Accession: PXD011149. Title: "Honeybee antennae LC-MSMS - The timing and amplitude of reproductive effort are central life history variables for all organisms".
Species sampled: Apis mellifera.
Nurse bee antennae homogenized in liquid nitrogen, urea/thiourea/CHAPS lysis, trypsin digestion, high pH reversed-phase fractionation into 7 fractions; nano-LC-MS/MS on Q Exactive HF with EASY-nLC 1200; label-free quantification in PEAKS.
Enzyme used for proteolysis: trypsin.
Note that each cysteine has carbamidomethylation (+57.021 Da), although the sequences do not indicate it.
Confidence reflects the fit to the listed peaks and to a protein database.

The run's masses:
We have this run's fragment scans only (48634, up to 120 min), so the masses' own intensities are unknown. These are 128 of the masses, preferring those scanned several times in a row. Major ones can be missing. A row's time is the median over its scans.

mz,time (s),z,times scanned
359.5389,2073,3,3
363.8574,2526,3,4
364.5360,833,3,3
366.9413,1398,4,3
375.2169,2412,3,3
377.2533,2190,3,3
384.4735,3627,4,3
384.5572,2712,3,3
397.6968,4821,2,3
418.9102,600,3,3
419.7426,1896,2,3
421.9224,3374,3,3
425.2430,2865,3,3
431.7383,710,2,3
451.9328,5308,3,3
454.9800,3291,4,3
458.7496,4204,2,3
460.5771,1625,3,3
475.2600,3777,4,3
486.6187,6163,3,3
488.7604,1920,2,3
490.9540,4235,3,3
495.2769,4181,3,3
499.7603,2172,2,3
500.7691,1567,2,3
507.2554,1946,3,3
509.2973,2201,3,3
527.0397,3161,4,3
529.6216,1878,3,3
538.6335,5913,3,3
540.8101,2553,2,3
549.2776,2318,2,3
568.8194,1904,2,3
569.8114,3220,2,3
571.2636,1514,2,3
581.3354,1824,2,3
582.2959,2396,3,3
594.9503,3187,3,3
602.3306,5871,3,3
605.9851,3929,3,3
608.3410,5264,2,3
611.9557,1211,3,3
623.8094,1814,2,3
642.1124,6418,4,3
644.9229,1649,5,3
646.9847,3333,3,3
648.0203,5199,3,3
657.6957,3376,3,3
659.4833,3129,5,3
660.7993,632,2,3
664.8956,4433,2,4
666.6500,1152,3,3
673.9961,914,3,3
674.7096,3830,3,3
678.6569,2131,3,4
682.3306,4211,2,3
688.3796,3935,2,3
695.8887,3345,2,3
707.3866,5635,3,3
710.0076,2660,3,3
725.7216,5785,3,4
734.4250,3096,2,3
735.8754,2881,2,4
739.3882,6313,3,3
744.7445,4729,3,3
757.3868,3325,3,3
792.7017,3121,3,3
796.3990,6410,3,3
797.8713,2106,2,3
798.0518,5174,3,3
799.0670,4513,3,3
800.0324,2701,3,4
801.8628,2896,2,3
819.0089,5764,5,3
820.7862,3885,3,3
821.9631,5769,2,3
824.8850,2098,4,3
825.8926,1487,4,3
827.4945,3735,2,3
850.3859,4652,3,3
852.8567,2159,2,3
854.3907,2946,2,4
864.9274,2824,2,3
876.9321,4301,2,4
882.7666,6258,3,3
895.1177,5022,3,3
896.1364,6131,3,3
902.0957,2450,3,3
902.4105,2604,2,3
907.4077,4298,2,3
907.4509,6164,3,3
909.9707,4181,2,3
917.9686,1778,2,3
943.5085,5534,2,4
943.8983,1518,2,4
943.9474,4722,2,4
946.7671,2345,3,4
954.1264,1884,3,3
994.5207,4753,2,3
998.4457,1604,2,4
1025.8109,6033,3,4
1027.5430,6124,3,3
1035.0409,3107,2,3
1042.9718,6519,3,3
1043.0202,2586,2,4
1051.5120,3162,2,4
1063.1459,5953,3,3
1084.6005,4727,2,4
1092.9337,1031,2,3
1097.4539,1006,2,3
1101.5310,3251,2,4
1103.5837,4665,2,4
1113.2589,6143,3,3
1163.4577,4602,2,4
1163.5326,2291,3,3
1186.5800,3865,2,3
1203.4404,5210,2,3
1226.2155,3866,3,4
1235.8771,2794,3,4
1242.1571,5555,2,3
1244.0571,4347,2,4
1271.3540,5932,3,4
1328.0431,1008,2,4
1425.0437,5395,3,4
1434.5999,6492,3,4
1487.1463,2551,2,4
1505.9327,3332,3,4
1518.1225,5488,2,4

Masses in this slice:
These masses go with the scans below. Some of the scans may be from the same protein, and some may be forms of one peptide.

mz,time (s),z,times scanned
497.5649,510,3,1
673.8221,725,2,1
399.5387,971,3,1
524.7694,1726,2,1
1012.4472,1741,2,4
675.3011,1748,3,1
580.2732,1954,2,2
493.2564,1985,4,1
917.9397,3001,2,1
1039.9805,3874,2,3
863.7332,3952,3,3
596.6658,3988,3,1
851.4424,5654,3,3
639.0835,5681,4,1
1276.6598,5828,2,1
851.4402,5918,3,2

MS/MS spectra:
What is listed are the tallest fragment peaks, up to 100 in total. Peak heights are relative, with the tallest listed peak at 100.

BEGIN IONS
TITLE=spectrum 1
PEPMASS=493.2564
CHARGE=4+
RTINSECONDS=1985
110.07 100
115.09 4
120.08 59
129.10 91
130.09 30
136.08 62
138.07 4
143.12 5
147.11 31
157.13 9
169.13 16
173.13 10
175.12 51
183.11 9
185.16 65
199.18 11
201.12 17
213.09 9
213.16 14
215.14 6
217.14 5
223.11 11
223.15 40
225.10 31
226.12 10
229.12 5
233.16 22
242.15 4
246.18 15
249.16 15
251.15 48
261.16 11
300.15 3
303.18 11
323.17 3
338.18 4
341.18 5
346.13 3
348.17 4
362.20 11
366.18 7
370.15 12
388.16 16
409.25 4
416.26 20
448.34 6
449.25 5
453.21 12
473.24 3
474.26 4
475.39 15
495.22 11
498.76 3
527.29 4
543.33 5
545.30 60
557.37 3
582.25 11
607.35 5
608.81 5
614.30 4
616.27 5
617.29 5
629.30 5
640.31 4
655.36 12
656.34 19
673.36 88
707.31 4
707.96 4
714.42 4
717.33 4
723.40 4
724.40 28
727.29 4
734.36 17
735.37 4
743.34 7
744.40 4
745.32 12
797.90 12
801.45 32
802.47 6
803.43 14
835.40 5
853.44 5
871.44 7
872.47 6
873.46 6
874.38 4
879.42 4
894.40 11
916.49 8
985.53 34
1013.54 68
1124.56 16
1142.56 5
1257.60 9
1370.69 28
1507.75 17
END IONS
Ranked matches:
- VLYSHLDEPDKQEIQR (confidence 0.99)
Assigned peaks: 110.07 (Imm-H) | 136.08 (Imm-Y) | 175.12 (y1) | 185.16 (a2) | 201.12 (internal LD-CO) | 213.09 (internal PD) | 213.16 (b2) | 223.15 (internal HL-CO) | 225.10 (internal SH) | 229.12 (internal LD) | 242.15 (internal IQ) | 251.15 (internal HL) | 303.18 (y2) | 338.18 (internal SHL) | 341.18 (internal PDK) | 366.18 (internal HLD) | 370.15 (internal YSH-H2O) | 388.16 (internal YSH) | 416.26 (y3) | 453.21 (internal SHLD) | 495.22 (internal HLDE) | 498.76 (y8-NH3++) | 527.29 (y4-H2O) | 545.30 (y4) | 629.30 (y10++) | 655.36 (y5-H2O) | 656.34 (y5-NH3) | 673.36 (y5) | 797.90 (y13++) | 801.45 (y6) | 879.42 (y14++) | 916.49 (y7) | 1013.54 (y8) | 1124.56 (y9-H2O) | 1142.56 (y9) | 1257.60 (y10) | 1370.69 (y11) | 1507.75 (y12)

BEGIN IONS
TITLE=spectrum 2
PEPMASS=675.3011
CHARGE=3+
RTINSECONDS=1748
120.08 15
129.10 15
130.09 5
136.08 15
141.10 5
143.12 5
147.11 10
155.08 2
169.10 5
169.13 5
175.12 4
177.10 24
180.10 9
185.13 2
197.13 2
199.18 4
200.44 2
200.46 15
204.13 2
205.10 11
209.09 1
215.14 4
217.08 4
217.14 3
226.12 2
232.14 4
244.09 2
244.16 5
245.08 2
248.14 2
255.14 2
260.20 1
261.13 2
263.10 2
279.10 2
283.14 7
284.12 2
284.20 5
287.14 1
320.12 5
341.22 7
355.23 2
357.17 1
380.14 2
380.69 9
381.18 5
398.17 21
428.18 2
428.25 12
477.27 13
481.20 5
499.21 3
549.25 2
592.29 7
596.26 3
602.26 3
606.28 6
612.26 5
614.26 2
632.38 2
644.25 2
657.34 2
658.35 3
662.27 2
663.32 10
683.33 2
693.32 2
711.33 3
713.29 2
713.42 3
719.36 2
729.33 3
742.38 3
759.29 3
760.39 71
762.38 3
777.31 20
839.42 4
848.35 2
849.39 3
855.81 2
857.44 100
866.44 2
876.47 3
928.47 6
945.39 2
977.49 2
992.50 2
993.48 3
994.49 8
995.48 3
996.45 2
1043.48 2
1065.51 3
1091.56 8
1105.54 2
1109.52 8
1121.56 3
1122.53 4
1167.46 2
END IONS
Ranked matches:
- GFDPGQDTYDAPPADGSSVK (confidence 0.99)
Assigned peaks: 120.08 (Imm-F) | 129.10 (y1-H2O) | 130.09 (y1-NH3) | 136.08 (Imm-Y) | 141.10 (internal AP-CO) | 147.11 (y1) | 155.08 (internal PG) | 169.10 (internal AP) | 177.10 (a2) | 205.10 (b2) | 217.08 (internal DT) | 244.09 (internal QD) | 263.10 (internal FD) | 279.10 (internal YD) | 283.14 (internal PGQ) | 284.12 (internal DAP) | 320.12 (b3) | 380.14 (internal DTY) | 380.69 (y8++) | 398.17 (internal DPGQ) | 477.27 (y5) | 499.21 (internal PGQDT) | 592.29 (y6) | 602.26 (b6) | 662.27 (internal PGQDTY) | 663.32 (y7) | 742.38 (y8-H2O) | 760.39 (y8) | 839.42 (y9-H2O) | 857.44 (y9) | 928.47 (y10) | 1043.48 (y11) | 1167.46 (b11)

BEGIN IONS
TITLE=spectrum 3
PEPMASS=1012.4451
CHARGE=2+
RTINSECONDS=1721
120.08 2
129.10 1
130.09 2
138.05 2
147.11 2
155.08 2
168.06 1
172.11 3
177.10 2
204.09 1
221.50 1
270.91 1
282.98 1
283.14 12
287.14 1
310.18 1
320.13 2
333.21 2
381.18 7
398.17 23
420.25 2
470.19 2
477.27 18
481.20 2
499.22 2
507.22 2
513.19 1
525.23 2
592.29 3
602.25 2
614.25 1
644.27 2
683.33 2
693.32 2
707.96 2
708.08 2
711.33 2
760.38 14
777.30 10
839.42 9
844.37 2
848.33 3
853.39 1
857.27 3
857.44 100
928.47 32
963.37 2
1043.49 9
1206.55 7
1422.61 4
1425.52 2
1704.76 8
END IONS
The same neutral mass as scan 2, in a different charge state and at about the same time. Shared peaks include that scan's b6, y1, y5, y6, y8, y9, y10 and y11.
Ranked matches:
- GFDPGQDTYDAPPADGSSVK (confidence 0.99)
Assigned peaks: 120.08 (Imm-F) | 129.10 (y1-H2O) | 130.09 (y1-NH3) | 147.11 (y1) | 155.08 (internal PG) | 177.10 (a2) | 283.14 (internal PGQ) | 320.13 (b3) | 333.21 (y3) | 381.18 (internal DAPP) | 398.17 (internal DPGQ) | 420.25 (y4) | 477.27 (y5) | 499.22 (internal PGQDT) | 525.23 (internal PPADGS) | 592.29 (y6) | 602.25 (b6) | 760.38 (y8) | 839.42 (y9-H2O) | 844.37 (y17-NH3++) | 857.44 (y9) | 928.47 (y10) | 963.37 (b9-H2O) | 1043.49 (y11) | 1206.55 (y12) | 1422.61 (y14) | 1704.76 (y17)

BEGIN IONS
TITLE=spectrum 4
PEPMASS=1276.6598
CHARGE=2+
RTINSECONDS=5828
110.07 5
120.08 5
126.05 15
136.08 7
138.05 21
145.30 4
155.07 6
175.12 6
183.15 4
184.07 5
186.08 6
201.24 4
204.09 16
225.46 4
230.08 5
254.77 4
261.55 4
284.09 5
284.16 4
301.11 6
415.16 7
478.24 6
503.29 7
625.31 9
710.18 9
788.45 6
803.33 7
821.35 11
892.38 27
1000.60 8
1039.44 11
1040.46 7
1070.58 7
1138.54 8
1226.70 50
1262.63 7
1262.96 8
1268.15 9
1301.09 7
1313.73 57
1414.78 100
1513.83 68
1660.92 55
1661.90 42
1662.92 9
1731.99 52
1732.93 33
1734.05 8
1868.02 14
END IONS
Ranked matches:
- NDANPATHAFVTSPELVTALSLAGR (confidence 0.99)
Assigned peaks: 110.07 (Imm-H) | 120.08 (Imm-F) | 175.12 (y1) | 230.08 (b2) | 284.09 (b3-NH3) | 301.11 (b3) | 415.16 (b4) | 478.24 (internal PATHA) | 503.29 (y5) | 625.31 (internal PATHAF) | 788.45 (y8) | 803.33 (b8-H2O) | 821.35 (b8) | 892.38 (b9) | 1000.60 (y10) | 1039.44 (b10) | 1138.54 (b11) | 1226.70 (y12) | 1268.15 (prec-NH3++) | 1313.73 (y13) | 1414.78 (y14) | 1513.83 (y15) | 1660.92 (y16) | 1731.99 (y17)

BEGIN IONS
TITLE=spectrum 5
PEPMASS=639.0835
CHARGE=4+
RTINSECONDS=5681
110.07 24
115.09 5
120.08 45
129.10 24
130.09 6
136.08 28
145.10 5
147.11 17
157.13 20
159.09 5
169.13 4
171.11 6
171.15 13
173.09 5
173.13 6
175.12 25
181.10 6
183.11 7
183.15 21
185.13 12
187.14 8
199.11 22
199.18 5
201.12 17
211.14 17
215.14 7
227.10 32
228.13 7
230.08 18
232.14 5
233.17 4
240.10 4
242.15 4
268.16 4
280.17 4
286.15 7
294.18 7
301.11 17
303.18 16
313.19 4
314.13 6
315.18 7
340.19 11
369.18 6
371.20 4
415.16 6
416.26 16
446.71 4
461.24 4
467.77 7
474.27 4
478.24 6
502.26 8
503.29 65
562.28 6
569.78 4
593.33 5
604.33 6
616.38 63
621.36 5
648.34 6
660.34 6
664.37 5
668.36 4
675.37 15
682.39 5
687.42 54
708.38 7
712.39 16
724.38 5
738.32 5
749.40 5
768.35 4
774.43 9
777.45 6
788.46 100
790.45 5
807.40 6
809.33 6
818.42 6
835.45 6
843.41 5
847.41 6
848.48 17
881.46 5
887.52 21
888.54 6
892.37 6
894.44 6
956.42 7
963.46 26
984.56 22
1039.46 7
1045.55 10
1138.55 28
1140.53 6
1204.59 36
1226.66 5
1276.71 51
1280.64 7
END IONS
Ranked matches:
- NDANPATHAFVTSPELVTALSLAGR with an M+1 precursor (confidence 0.99)
Assigned peaks: 110.07 (Imm-H) | 120.08 (Imm-F) | 145.10 (internal AT-CO) | 157.13 (internal AL-CO) | 173.09 (internal AT) | 173.13 (internal VT-CO) | 175.12 (y1) | 183.11 (internal VT-H2O) | 185.13 (internal AL) | 199.11 (internal PE-CO) | 201.12 (internal VT) | 227.10 (internal PE) | 230.08 (b2) | 232.14 (y2) | 242.15 (internal LAG) | 286.15 (y3-NH3) | 301.11 (b3) | 303.18 (y3) | 314.13 (internal SPE) | 340.19 (internal PEL) | 415.16 (b4) | 416.26 (y4) | 503.29 (y5) | 569.78 (b11++) | 616.38 (y6) | 687.42 (y7) | 768.35 (b15-NH3++) | 788.46 (y8) | 1039.46 (b10) | 1138.55 (b11)

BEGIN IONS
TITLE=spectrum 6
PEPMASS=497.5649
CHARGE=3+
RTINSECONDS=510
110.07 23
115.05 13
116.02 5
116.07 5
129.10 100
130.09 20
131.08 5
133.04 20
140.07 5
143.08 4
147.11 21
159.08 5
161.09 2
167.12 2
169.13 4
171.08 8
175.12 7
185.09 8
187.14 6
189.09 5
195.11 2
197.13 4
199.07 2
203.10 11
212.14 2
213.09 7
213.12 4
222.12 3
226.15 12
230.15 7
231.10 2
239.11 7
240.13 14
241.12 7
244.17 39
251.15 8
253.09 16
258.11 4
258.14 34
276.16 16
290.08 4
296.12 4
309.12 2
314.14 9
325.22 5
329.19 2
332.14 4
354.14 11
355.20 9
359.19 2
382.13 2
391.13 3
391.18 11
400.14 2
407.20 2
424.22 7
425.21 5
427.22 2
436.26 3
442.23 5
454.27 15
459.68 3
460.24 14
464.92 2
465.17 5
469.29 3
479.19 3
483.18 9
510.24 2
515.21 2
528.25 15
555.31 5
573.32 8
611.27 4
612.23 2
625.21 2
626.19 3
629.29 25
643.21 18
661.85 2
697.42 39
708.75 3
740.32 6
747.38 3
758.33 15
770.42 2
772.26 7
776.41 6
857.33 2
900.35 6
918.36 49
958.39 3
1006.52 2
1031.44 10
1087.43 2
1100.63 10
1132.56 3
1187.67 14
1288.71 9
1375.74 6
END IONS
Ranked matches:
- KETTICETHDEK (confidence 0.99)
Assigned peaks: 110.07 (Imm-H) | 129.10 (y1-H2O) | 130.09 (y1-NH3) | 133.04 (Imm-C(cam)) | 147.11 (y1) | 230.15 (a2) | 240.13 (b2-H2O) | 241.12 (b2-NH3) | 258.14 (b2) | 276.16 (y2) | 314.14 (internal ETT-H2O) | 332.14 (internal ETT) | 354.14 (internal THD) | 359.19 (b3) | 382.13 (internal HDE) | 391.13 (internal CET) | 391.18 (y3) | 442.23 (b4-H2O) | 459.68 (y7++) | 460.24 (b4) | 483.18 (internal ETHD) | 510.24 (y4-H2O) | 528.25 (y4) | 555.31 (b5-H2O) | 573.32 (b5) | 611.27 (y5-H2O) | 629.29 (y5) | 740.32 (y6-H2O) | 758.33 (y6) | 900.35 (y7-H2O) | 918.36 (y7) | 1031.44 (y8)

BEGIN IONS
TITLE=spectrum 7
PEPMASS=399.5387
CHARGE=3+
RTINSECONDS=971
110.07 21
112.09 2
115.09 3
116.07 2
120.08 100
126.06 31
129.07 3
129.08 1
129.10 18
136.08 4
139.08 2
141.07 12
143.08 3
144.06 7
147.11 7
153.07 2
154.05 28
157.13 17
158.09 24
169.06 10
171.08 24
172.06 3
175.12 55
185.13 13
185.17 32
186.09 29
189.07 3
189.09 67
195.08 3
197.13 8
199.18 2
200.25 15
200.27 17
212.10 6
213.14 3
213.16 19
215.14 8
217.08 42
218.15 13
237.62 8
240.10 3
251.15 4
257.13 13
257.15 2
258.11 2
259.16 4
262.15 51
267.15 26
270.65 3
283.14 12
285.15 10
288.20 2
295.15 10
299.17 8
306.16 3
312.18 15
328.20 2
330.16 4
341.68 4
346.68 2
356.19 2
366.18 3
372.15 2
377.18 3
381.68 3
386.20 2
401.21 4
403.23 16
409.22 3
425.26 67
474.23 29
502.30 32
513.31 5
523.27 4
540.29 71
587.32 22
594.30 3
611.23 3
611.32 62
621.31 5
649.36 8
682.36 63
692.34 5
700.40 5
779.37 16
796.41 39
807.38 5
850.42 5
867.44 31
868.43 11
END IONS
Ranked matches:
- SEIANAADLHR (confidence 0.99)
Assigned peaks: 110.07 (Imm-H) | 112.09 (Imm-R-NH3) | 115.09 (internal AA-CO) | 143.08 (internal AA) | 157.13 (internal IA-CO) | 158.09 (y1-NH3) | 175.12 (y1) | 185.13 (internal IA) | 186.09 (internal AN) | 189.09 (a2) | 213.14 (y3++) | 217.08 (b2) | 251.15 (internal LH) | 257.13 (internal ANA) | 258.11 (internal AAD) | 270.65 (y4++) | 295.15 (y2-NH3) | 299.17 (internal IAN) | 306.16 (y5++) | 312.18 (y2) | 330.16 (b3) | 341.68 (y6++) | 366.18 (internal DLH) | 372.15 (internal NAAD) | 425.26 (y3) | 523.27 (y4-NH3) | 540.29 (y4) | 594.30 (y5-NH3) | 611.32 (y5) | 682.36 (y6) | 779.37 (y7-NH3) | 796.41 (y7) | 850.42 (y8-NH3) | 867.44 (y8)
Probably co-isolated: VLLPDSR, charge 2, m/z 400.24; its peaks: 213.16 (b2) | 262.15 (y2) | 377.18 (y3) | 474.23 (y4) | 587.32 (y5) | 700.40 (y6)

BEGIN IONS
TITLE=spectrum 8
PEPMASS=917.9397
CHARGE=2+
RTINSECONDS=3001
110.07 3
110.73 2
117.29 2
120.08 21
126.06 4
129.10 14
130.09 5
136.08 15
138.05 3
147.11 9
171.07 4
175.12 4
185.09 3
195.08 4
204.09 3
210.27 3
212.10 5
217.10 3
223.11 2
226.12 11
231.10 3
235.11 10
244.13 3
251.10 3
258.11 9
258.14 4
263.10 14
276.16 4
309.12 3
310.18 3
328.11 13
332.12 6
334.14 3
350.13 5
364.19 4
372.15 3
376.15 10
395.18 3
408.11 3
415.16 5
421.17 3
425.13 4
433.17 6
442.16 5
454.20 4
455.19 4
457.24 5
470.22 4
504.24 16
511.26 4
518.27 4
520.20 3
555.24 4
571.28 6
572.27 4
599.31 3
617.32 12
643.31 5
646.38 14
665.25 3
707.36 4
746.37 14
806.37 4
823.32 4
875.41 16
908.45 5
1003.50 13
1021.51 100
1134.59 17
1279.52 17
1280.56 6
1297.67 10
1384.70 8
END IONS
Ranked matches:
- FDSTSYLPYDKLEEK (confidence 0.99)
Assigned peaks: 120.08 (Imm-F) | 129.10 (y1-H2O) | 130.09 (y1-NH3) | 136.08 (Imm-Y) | 147.11 (y1) | 223.11 (internal SY-CO) | 235.11 (a2) | 244.13 (internal DK) | 251.10 (internal SY) | 258.14 (y2-H2O) | 263.10 (b2) | 276.16 (y2) | 332.12 (b3-H2O) | 350.13 (b3) | 364.19 (internal SYL) | 376.15 (internal PYD) | 433.17 (b4-H2O) | 504.24 (internal PYDK) | 511.26 (y8++) | 518.27 (y4) | 520.20 (b5-H2O) | 617.32 (internal PYDKL) | 646.38 (y5) | 746.37 (internal PYDKLE) | 1003.50 (y8-H2O) | 1021.51 (y8) | 1134.59 (y9) | 1297.67 (y10) | 1384.70 (y11)
Probably co-isolated: NPDDISQEEYGEFYK, charge 2, m/z 917.39; its peaks: 212.10 (b2) | 310.18 (y2) | 442.16 (b4) | 457.24 (y3) | 555.24 (b5) | 643.31 (y5) | 806.37 (y6)

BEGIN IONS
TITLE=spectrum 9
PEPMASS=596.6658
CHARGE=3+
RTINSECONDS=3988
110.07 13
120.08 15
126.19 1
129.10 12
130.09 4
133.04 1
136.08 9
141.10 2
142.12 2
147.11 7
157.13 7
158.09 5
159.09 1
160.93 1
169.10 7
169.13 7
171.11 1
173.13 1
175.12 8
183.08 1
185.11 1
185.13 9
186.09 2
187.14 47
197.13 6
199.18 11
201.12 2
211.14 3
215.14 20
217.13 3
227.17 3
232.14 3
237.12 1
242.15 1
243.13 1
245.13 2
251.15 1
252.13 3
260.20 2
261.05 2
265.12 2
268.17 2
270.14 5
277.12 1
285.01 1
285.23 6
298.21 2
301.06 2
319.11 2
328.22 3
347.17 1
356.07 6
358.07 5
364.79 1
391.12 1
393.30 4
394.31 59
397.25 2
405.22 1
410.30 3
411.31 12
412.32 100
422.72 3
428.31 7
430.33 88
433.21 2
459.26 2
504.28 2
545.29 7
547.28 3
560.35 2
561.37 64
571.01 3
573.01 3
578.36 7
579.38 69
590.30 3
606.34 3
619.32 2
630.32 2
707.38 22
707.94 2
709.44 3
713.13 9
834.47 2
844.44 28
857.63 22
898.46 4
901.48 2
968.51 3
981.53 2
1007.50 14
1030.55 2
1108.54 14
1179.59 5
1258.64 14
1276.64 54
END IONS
Ranked matches:
- TLLALPATYHTFNGLR (confidence 0.99)
Assigned peaks: 110.07 (Imm-H) | 120.08 (Imm-F) | 136.08 (Imm-Y) | 158.09 (y1-NH3) | 175.12 (y1) | 187.14 (a2) | 197.13 (b2-H2O) | 215.14 (b2) | 252.13 (internal PAT-H2O) | 270.14 (internal PAT) | 298.21 (internal LLA) | 328.22 (b3) | 422.72 (y7++) | 433.21 (internal PATY) | 459.26 (y4) | 590.30 (y10++) | 606.34 (y5) | 707.38 (y6) | 844.44 (y7) | 1007.50 (y8) | 1108.54 (y9) | 1179.59 (y10) | 1258.64 (y11-H2O) | 1276.64 (y11)

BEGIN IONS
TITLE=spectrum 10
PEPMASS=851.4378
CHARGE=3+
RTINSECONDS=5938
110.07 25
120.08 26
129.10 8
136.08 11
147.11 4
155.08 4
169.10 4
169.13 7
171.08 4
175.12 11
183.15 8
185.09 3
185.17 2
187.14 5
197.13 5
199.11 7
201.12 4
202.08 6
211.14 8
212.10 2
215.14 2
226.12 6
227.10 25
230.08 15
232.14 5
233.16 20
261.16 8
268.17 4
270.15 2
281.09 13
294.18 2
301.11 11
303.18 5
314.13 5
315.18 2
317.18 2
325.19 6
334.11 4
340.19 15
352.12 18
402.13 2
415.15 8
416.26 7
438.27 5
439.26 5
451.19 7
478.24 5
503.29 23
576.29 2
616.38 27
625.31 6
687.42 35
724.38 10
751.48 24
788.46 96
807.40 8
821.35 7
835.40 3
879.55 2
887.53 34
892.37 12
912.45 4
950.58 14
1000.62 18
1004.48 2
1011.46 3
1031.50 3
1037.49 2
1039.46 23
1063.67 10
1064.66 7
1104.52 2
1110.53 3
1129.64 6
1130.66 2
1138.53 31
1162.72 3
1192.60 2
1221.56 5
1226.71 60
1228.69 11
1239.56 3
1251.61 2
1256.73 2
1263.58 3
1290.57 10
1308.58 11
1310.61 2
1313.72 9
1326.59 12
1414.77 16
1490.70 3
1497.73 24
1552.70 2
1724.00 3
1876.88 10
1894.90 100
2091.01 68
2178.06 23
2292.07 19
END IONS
Same neutral mass as scan 4, in a different charge state, but 2 min later. Recurring here: scan 4's b11, y1, y5, y8, y10, y12, y13 and y14.
Ranked matches:
- NDANPATHAFVTSPELVTALSLAGR (confidence 0.90)
Assigned peaks: 110.07 (Imm-H) | 120.08 (Imm-F) | 169.10 (internal PA) | 175.12 (y1) | 185.09 (internal SP) | 199.11 (internal PE-CO) | 201.12 (internal VT) | 202.08 (a2) | 212.10 (internal NP) | 227.10 (internal PE) | 230.08 (b2) | 232.14 (y2) | 270.15 (internal PAT) | 301.11 (b3) | 303.18 (y3) | 314.13 (internal SPE) | 340.19 (internal PEL) | 415.15 (b4) | 416.26 (y4) | 478.24 (internal PATHA) | 503.29 (y5) | 616.38 (y6) | 625.31 (internal PATHAF) | 687.42 (y7) | 788.46 (y8) | 821.35 (b8) | 887.53 (y9) | 892.37 (b9) | 1000.62 (y10) | 1011.46 (a10) | 1039.46 (b10) | 1110.53 (a11) | 1129.64 (y11) | 1138.53 (b11) | 1221.56 (b12-H2O) | 1226.71 (y12) | 1239.56 (b12) | 1308.58 (b13-H2O) | 1313.72 (y13) | 1326.59 (b13) | 1414.77 (y14) | 1552.70 (b15)

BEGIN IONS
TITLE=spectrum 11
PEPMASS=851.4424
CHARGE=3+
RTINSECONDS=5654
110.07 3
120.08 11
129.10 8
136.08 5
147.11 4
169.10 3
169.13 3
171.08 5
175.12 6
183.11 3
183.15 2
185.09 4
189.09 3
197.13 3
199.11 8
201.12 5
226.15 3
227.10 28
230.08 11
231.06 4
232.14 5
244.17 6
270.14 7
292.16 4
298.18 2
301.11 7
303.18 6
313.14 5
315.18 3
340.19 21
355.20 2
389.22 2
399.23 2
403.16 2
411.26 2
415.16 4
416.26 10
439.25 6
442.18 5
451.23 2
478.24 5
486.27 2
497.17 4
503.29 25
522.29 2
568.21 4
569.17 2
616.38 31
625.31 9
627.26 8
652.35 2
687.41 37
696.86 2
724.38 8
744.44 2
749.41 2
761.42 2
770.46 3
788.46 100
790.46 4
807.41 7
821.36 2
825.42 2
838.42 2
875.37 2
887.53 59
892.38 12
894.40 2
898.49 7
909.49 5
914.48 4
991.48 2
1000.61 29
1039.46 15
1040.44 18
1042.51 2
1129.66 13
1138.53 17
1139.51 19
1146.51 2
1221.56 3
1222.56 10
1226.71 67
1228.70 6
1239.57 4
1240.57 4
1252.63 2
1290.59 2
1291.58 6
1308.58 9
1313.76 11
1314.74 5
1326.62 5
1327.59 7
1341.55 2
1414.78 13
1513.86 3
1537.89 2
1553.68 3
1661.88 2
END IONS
Same neutral mass as scan 4, in a different charge state, but 3 min earlier. Recurring here: that scan's b11, y1, y5, y8, y10, y12, y14 and y15.
Ranked matches:
- NDANPATHAFVTSPELVTALSLAGR (confidence 0.99)
Assigned peaks: 110.07 (Imm-H) | 120.08 (Imm-F) | 169.10 (internal PA) | 171.08 (internal TS-H2O) | 175.12 (y1) | 183.11 (internal VT-H2O) | 185.09 (internal SP) | 189.09 (internal TS) | 199.11 (internal PE-CO) | 201.12 (internal VT) | 227.10 (internal PE) | 230.08 (b2) | 232.14 (y2) | 270.14 (internal PAT) | 301.11 (b3) | 303.18 (y3) | 340.19 (internal PEL) | 415.16 (b4) | 416.26 (y4) | 439.25 (internal PELV) | 478.24 (internal PATHA) | 486.27 (y5-NH3) | 503.29 (y5) | 616.38 (y6) | 625.31 (internal PATHAF) | 687.41 (y7) | 770.46 (y8-H2O) | 788.46 (y8) | 821.36 (b8) | 875.37 (b9-NH3) | 887.53 (y9) | 1000.61 (y10) | 1039.46 (b10) | 1129.66 (y11) | 1138.53 (b11) | 1221.56 (b12-H2O) | 1226.71 (y12) | 1239.57 (b12) | 1240.57 (b12 M+1) | 1326.62 (b13) | 1414.78 (y14) | 1513.86 (y15)

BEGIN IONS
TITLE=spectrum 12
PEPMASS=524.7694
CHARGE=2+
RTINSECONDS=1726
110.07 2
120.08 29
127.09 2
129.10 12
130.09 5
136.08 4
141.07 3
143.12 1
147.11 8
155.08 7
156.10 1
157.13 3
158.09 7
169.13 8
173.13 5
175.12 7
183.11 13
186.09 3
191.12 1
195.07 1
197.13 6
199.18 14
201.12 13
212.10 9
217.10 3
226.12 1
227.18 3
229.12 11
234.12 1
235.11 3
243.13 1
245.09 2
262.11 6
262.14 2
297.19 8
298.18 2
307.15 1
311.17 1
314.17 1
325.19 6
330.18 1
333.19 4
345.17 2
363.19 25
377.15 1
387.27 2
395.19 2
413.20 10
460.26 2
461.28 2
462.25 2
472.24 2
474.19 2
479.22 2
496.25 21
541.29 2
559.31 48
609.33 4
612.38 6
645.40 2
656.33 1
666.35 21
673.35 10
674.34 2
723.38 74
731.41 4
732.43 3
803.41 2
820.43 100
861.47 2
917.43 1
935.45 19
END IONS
Ranked matches:
- LDFNPVTDK (confidence 0.99)
Assigned peaks: 120.08 (Imm-F) | 129.10 (y1-H2O) | 130.09 (y1-NH3) | 147.11 (y1) | 169.13 (internal PV-CO) | 197.13 (internal PV) | 201.12 (a2) | 212.10 (internal NP) | 229.12 (b2) | 298.18 (internal PVT) | 311.17 (internal NPV) | 345.17 (y3-H2O) | 363.19 (y3) | 377.15 (internal DFN) | 413.20 (internal PVTD) | 462.25 (y4) | 474.19 (internal DFNP) | 541.29 (y5-H2O) | 559.31 (y5) | 656.33 (y6-NH3) | 673.35 (y6) | 820.43 (y7) | 917.43 (y8-H2O) | 935.45 (y8)
Probably co-isolated: LLPGGIYGTR, charge 2, m/z 523.80; its peaks: 175.12 (y1) | 227.18 (b2) | 333.19 (y3) | 496.25 (y4) | 609.33 (y5) | 666.35 (y6) | 723.38 (y7)

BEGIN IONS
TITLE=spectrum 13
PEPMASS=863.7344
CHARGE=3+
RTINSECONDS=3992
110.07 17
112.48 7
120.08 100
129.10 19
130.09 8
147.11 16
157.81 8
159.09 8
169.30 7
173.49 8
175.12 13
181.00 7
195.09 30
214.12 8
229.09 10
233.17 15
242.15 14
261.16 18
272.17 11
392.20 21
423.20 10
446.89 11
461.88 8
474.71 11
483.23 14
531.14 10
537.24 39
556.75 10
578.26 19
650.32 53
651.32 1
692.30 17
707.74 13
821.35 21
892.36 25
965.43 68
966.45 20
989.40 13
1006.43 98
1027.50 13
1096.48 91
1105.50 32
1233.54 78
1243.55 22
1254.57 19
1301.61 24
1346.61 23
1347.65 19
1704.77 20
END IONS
Ranked matches:
- GHLDNISNNMFIGAVNAENGEMNK (confidence 0.99)
Assigned peaks: 110.07 (Imm-H) | 120.08 (Imm-F) | 129.10 (y1-H2O) | 130.09 (y1-NH3) | 147.11 (y1) | 195.09 (b2) | 214.12 (internal VN) | 229.09 (internal NN) | 242.15 (internal IGA) | 261.16 (y2) | 392.20 (y3) | 423.20 (b4) | 474.71 (b9-NH3++) | 483.23 (b9++) | 537.24 (b5) | 578.26 (y5) | 650.32 (b6) | 692.30 (y6) | 821.35 (y7) | 965.43 (b9) | 989.40 (y9-NH3) | 1006.43 (y9) | 1096.48 (b10) | 1105.50 (y10) | 1233.54 (y12) | 1243.55 (b11) | 1346.61 (y13)

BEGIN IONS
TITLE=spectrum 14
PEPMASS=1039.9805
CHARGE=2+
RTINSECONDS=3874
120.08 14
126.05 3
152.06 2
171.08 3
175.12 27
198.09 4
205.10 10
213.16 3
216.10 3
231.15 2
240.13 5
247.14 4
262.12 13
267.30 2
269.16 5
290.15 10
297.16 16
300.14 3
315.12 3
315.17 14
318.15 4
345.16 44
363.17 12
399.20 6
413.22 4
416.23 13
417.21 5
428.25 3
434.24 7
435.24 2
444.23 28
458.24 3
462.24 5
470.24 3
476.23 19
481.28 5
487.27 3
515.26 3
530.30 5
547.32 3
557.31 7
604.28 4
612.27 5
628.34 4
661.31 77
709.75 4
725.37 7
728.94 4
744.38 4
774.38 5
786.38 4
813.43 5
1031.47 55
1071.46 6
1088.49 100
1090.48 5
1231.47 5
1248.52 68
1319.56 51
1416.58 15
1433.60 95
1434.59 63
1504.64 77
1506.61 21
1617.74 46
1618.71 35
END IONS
Ranked matches:
- FGGTVLANACGPCIGQWDR (confidence 0.99)
Assigned peaks: 120.08 (Imm-F) | 175.12 (y1) | 198.09 (internal GGT-H2O) | 205.10 (b2) | 213.16 (internal VL) | 216.10 (internal GGT) | 262.12 (b3) | 290.15 (y2) | 315.17 (internal GGTV) | 345.16 (b4-H2O) | 363.17 (b4) | 434.24 (a5) | 444.23 (b5-H2O) | 462.24 (b5) | 476.23 (y3) | 557.31 (b6-H2O) | 604.28 (y4) | 628.34 (b7-H2O) | 661.31 (y5) | 774.38 (y6) | 813.43 (b9-H2O) | 1031.47 (y8) | 1088.49 (y9) | 1248.52 (y10) | 1319.56 (y11) | 1416.58 (y12-NH3) | 1433.60 (y12) | 1504.64 (y13)

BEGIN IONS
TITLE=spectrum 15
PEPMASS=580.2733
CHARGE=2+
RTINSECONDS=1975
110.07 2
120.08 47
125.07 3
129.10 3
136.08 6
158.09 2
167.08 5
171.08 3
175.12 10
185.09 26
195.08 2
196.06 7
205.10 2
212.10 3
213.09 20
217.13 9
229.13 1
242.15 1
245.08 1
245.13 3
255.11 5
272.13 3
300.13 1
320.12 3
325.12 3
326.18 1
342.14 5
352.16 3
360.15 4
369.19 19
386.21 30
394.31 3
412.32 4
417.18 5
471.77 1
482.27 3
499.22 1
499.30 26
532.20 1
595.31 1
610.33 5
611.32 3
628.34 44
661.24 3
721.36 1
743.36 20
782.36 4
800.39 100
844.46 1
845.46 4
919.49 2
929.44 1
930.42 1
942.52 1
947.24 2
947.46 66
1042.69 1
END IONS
Ranked matches:
- DPFGDELPNR (confidence 0.99)
Assigned peaks: 120.08 (Imm-F) | 158.09 (y1-NH3) | 175.12 (y1) | 185.09 (a2) | 195.08 (b2-H2O) | 205.10 (internal FG) | 212.10 (internal PN) | 213.09 (b2) | 217.13 (internal PF-CO) | 245.08 (internal DE) | 245.13 (internal PF) | 272.13 (y2-NH3) | 320.12 (internal FGD) | 342.14 (b3-H2O) | 360.15 (b3) | 369.19 (y3-NH3) | 386.21 (y3) | 417.18 (b4) | 482.27 (y4-NH3) | 499.30 (y4) | 532.20 (b5) | 610.33 (y5-H2O) | 611.32 (y5-NH3) | 628.34 (y5) | 661.24 (b6) | 743.36 (y6) | 800.39 (y7) | 929.44 (y8-H2O) | 930.42 (y8-NH3) | 947.46 (y8)

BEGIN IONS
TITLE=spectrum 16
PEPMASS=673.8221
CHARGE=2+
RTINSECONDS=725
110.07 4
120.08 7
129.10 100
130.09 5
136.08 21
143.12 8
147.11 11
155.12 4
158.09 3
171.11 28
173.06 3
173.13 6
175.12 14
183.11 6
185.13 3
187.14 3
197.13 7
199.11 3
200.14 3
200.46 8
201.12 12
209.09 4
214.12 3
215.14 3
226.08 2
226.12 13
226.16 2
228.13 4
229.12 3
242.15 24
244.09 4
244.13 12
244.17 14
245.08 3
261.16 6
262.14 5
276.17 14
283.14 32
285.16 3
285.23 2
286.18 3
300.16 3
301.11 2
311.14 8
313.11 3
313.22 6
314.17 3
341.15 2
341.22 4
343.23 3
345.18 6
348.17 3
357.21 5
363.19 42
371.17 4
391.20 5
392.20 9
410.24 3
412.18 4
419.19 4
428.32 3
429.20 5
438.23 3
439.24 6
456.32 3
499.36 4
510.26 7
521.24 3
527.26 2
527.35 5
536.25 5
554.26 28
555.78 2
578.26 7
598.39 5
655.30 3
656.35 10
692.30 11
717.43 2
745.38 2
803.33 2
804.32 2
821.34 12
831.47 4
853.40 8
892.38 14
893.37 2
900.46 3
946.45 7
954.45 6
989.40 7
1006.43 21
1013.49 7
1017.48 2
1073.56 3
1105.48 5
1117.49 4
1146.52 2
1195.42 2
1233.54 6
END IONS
Compared with scan 13, this peptide measures about 1242.55 Da lighter. The peaks in common include that scan's y2, y3, y5, y6, y7, y9, y10 and y12.
Ranked matches:
- IGAVNAENGEMNK (confidence 0.99)
Assigned peaks: 129.10 (y1-H2O) | 130.09 (y1-NH3) | 143.12 (a2) | 147.11 (y1) | 171.11 (b2) | 228.13 (internal GAV) | 242.15 (b3) | 244.13 (y2-NH3) | 261.16 (y2) | 285.16 (internal AVN) | 301.11 (internal ENG) | 313.22 (a4) | 341.22 (b4) | 392.20 (y3) | 438.23 (b5-NH3) | 521.24 (y4) | 578.26 (y5) | 692.30 (y6) | 803.33 (y7-H2O) | 804.32 (y7-NH3) | 821.34 (y7) | 892.38 (y8) | 989.40 (y9-NH3) | 1006.43 (y9) | 1105.48 (y10) | 1233.54 (y12)

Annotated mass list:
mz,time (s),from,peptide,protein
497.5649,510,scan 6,KETTICETHDEK,"Succinate dehydrogenase cytochrome b560 subunit, mitochondrial (A0A7M7GSI5)"
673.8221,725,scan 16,IGAVNAENGEMNK,"Aconitate hydratase, mitochondrial (A0A7M7R2P2)"
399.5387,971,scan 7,SEIANAADLHR,"Aconitate hydratase, mitochondrial (A0A7M7R2P2)"
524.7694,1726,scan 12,LDFNPVTDK,"Aconitate hydratase, mitochondrial (A0A7M7R2P2)"
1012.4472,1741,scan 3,GFDPGQDTYDAPPADGSSVK,"Aconitate hydratase, mitochondrial (A0A7M7R2P2)"
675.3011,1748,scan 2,GFDPGQDTYDAPPADGSSVK,"Aconitate hydratase, mitochondrial (A0A7M7R2P2)"
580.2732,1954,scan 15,DPFGDELPNR,"Aconitate hydratase, mitochondrial (A0A7M7R2P2)"
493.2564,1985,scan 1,VLYSHLDEPDKQEIQR,"Aconitate hydratase, mitochondrial (A0A7M7R2P2)"
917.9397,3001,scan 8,FDSTSYLPYDKLEEK,"Aconitate hydratase, mitochondrial (A0A7M7R2P2)"
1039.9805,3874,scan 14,FGGTVLANACGPCIGQWDR,"Aconitate hydratase, mitochondrial (A0A7M7R2P2)"
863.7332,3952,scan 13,GHLDNISNNMFIGAVNAENGEMNK,"Aconitate hydratase, mitochondrial (A0A7M7R2P2)"
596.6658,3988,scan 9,TLLALPATYHTFNGLR,"Succinate dehydrogenase cytochrome b560 subunit, mitochondrial (A0A7M7GSI5)"
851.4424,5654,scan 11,NDANPATHAFVTSPELVTALSLAGR,"Aconitate hydratase, mitochondrial (A0A7M7R2P2)"
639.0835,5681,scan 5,NDANPATHAFVTSPELVTALSLAGR with an M+1 precursor,"Aconitate hydratase, mitochondrial (A0A7M7R2P2)"
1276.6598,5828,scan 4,NDANPATHAFVTSPELVTALSLAGR,"Aconitate hydratase, mitochondrial (A0A7M7R2P2)"
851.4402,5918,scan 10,NDANPATHAFVTSPELVTALSLAGR,"Aconitate hydratase, mitochondrial (A0A7M7R2P2)"

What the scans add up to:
- Scans 1, 2, 3, 4, 5, 7, 8, 10, 11, 12, 13, 14, 15 and 16: 10 peptides of Aconitate hydratase, mitochondrial (408446, A0A7M7R2P2). These scans cover residues 42-56, 74-89, 318-328, 445-463, 486-519, 532-561 and 614-637 of its 788 residues.
- Scans 6 and 9: 2 peptides of Succinate dehydrogenase cytochrome b560 subunit, mitochondrial (409549, A0A7M7GSI5). These scans cover residues 38-49 and 123-138 of its 174 residues.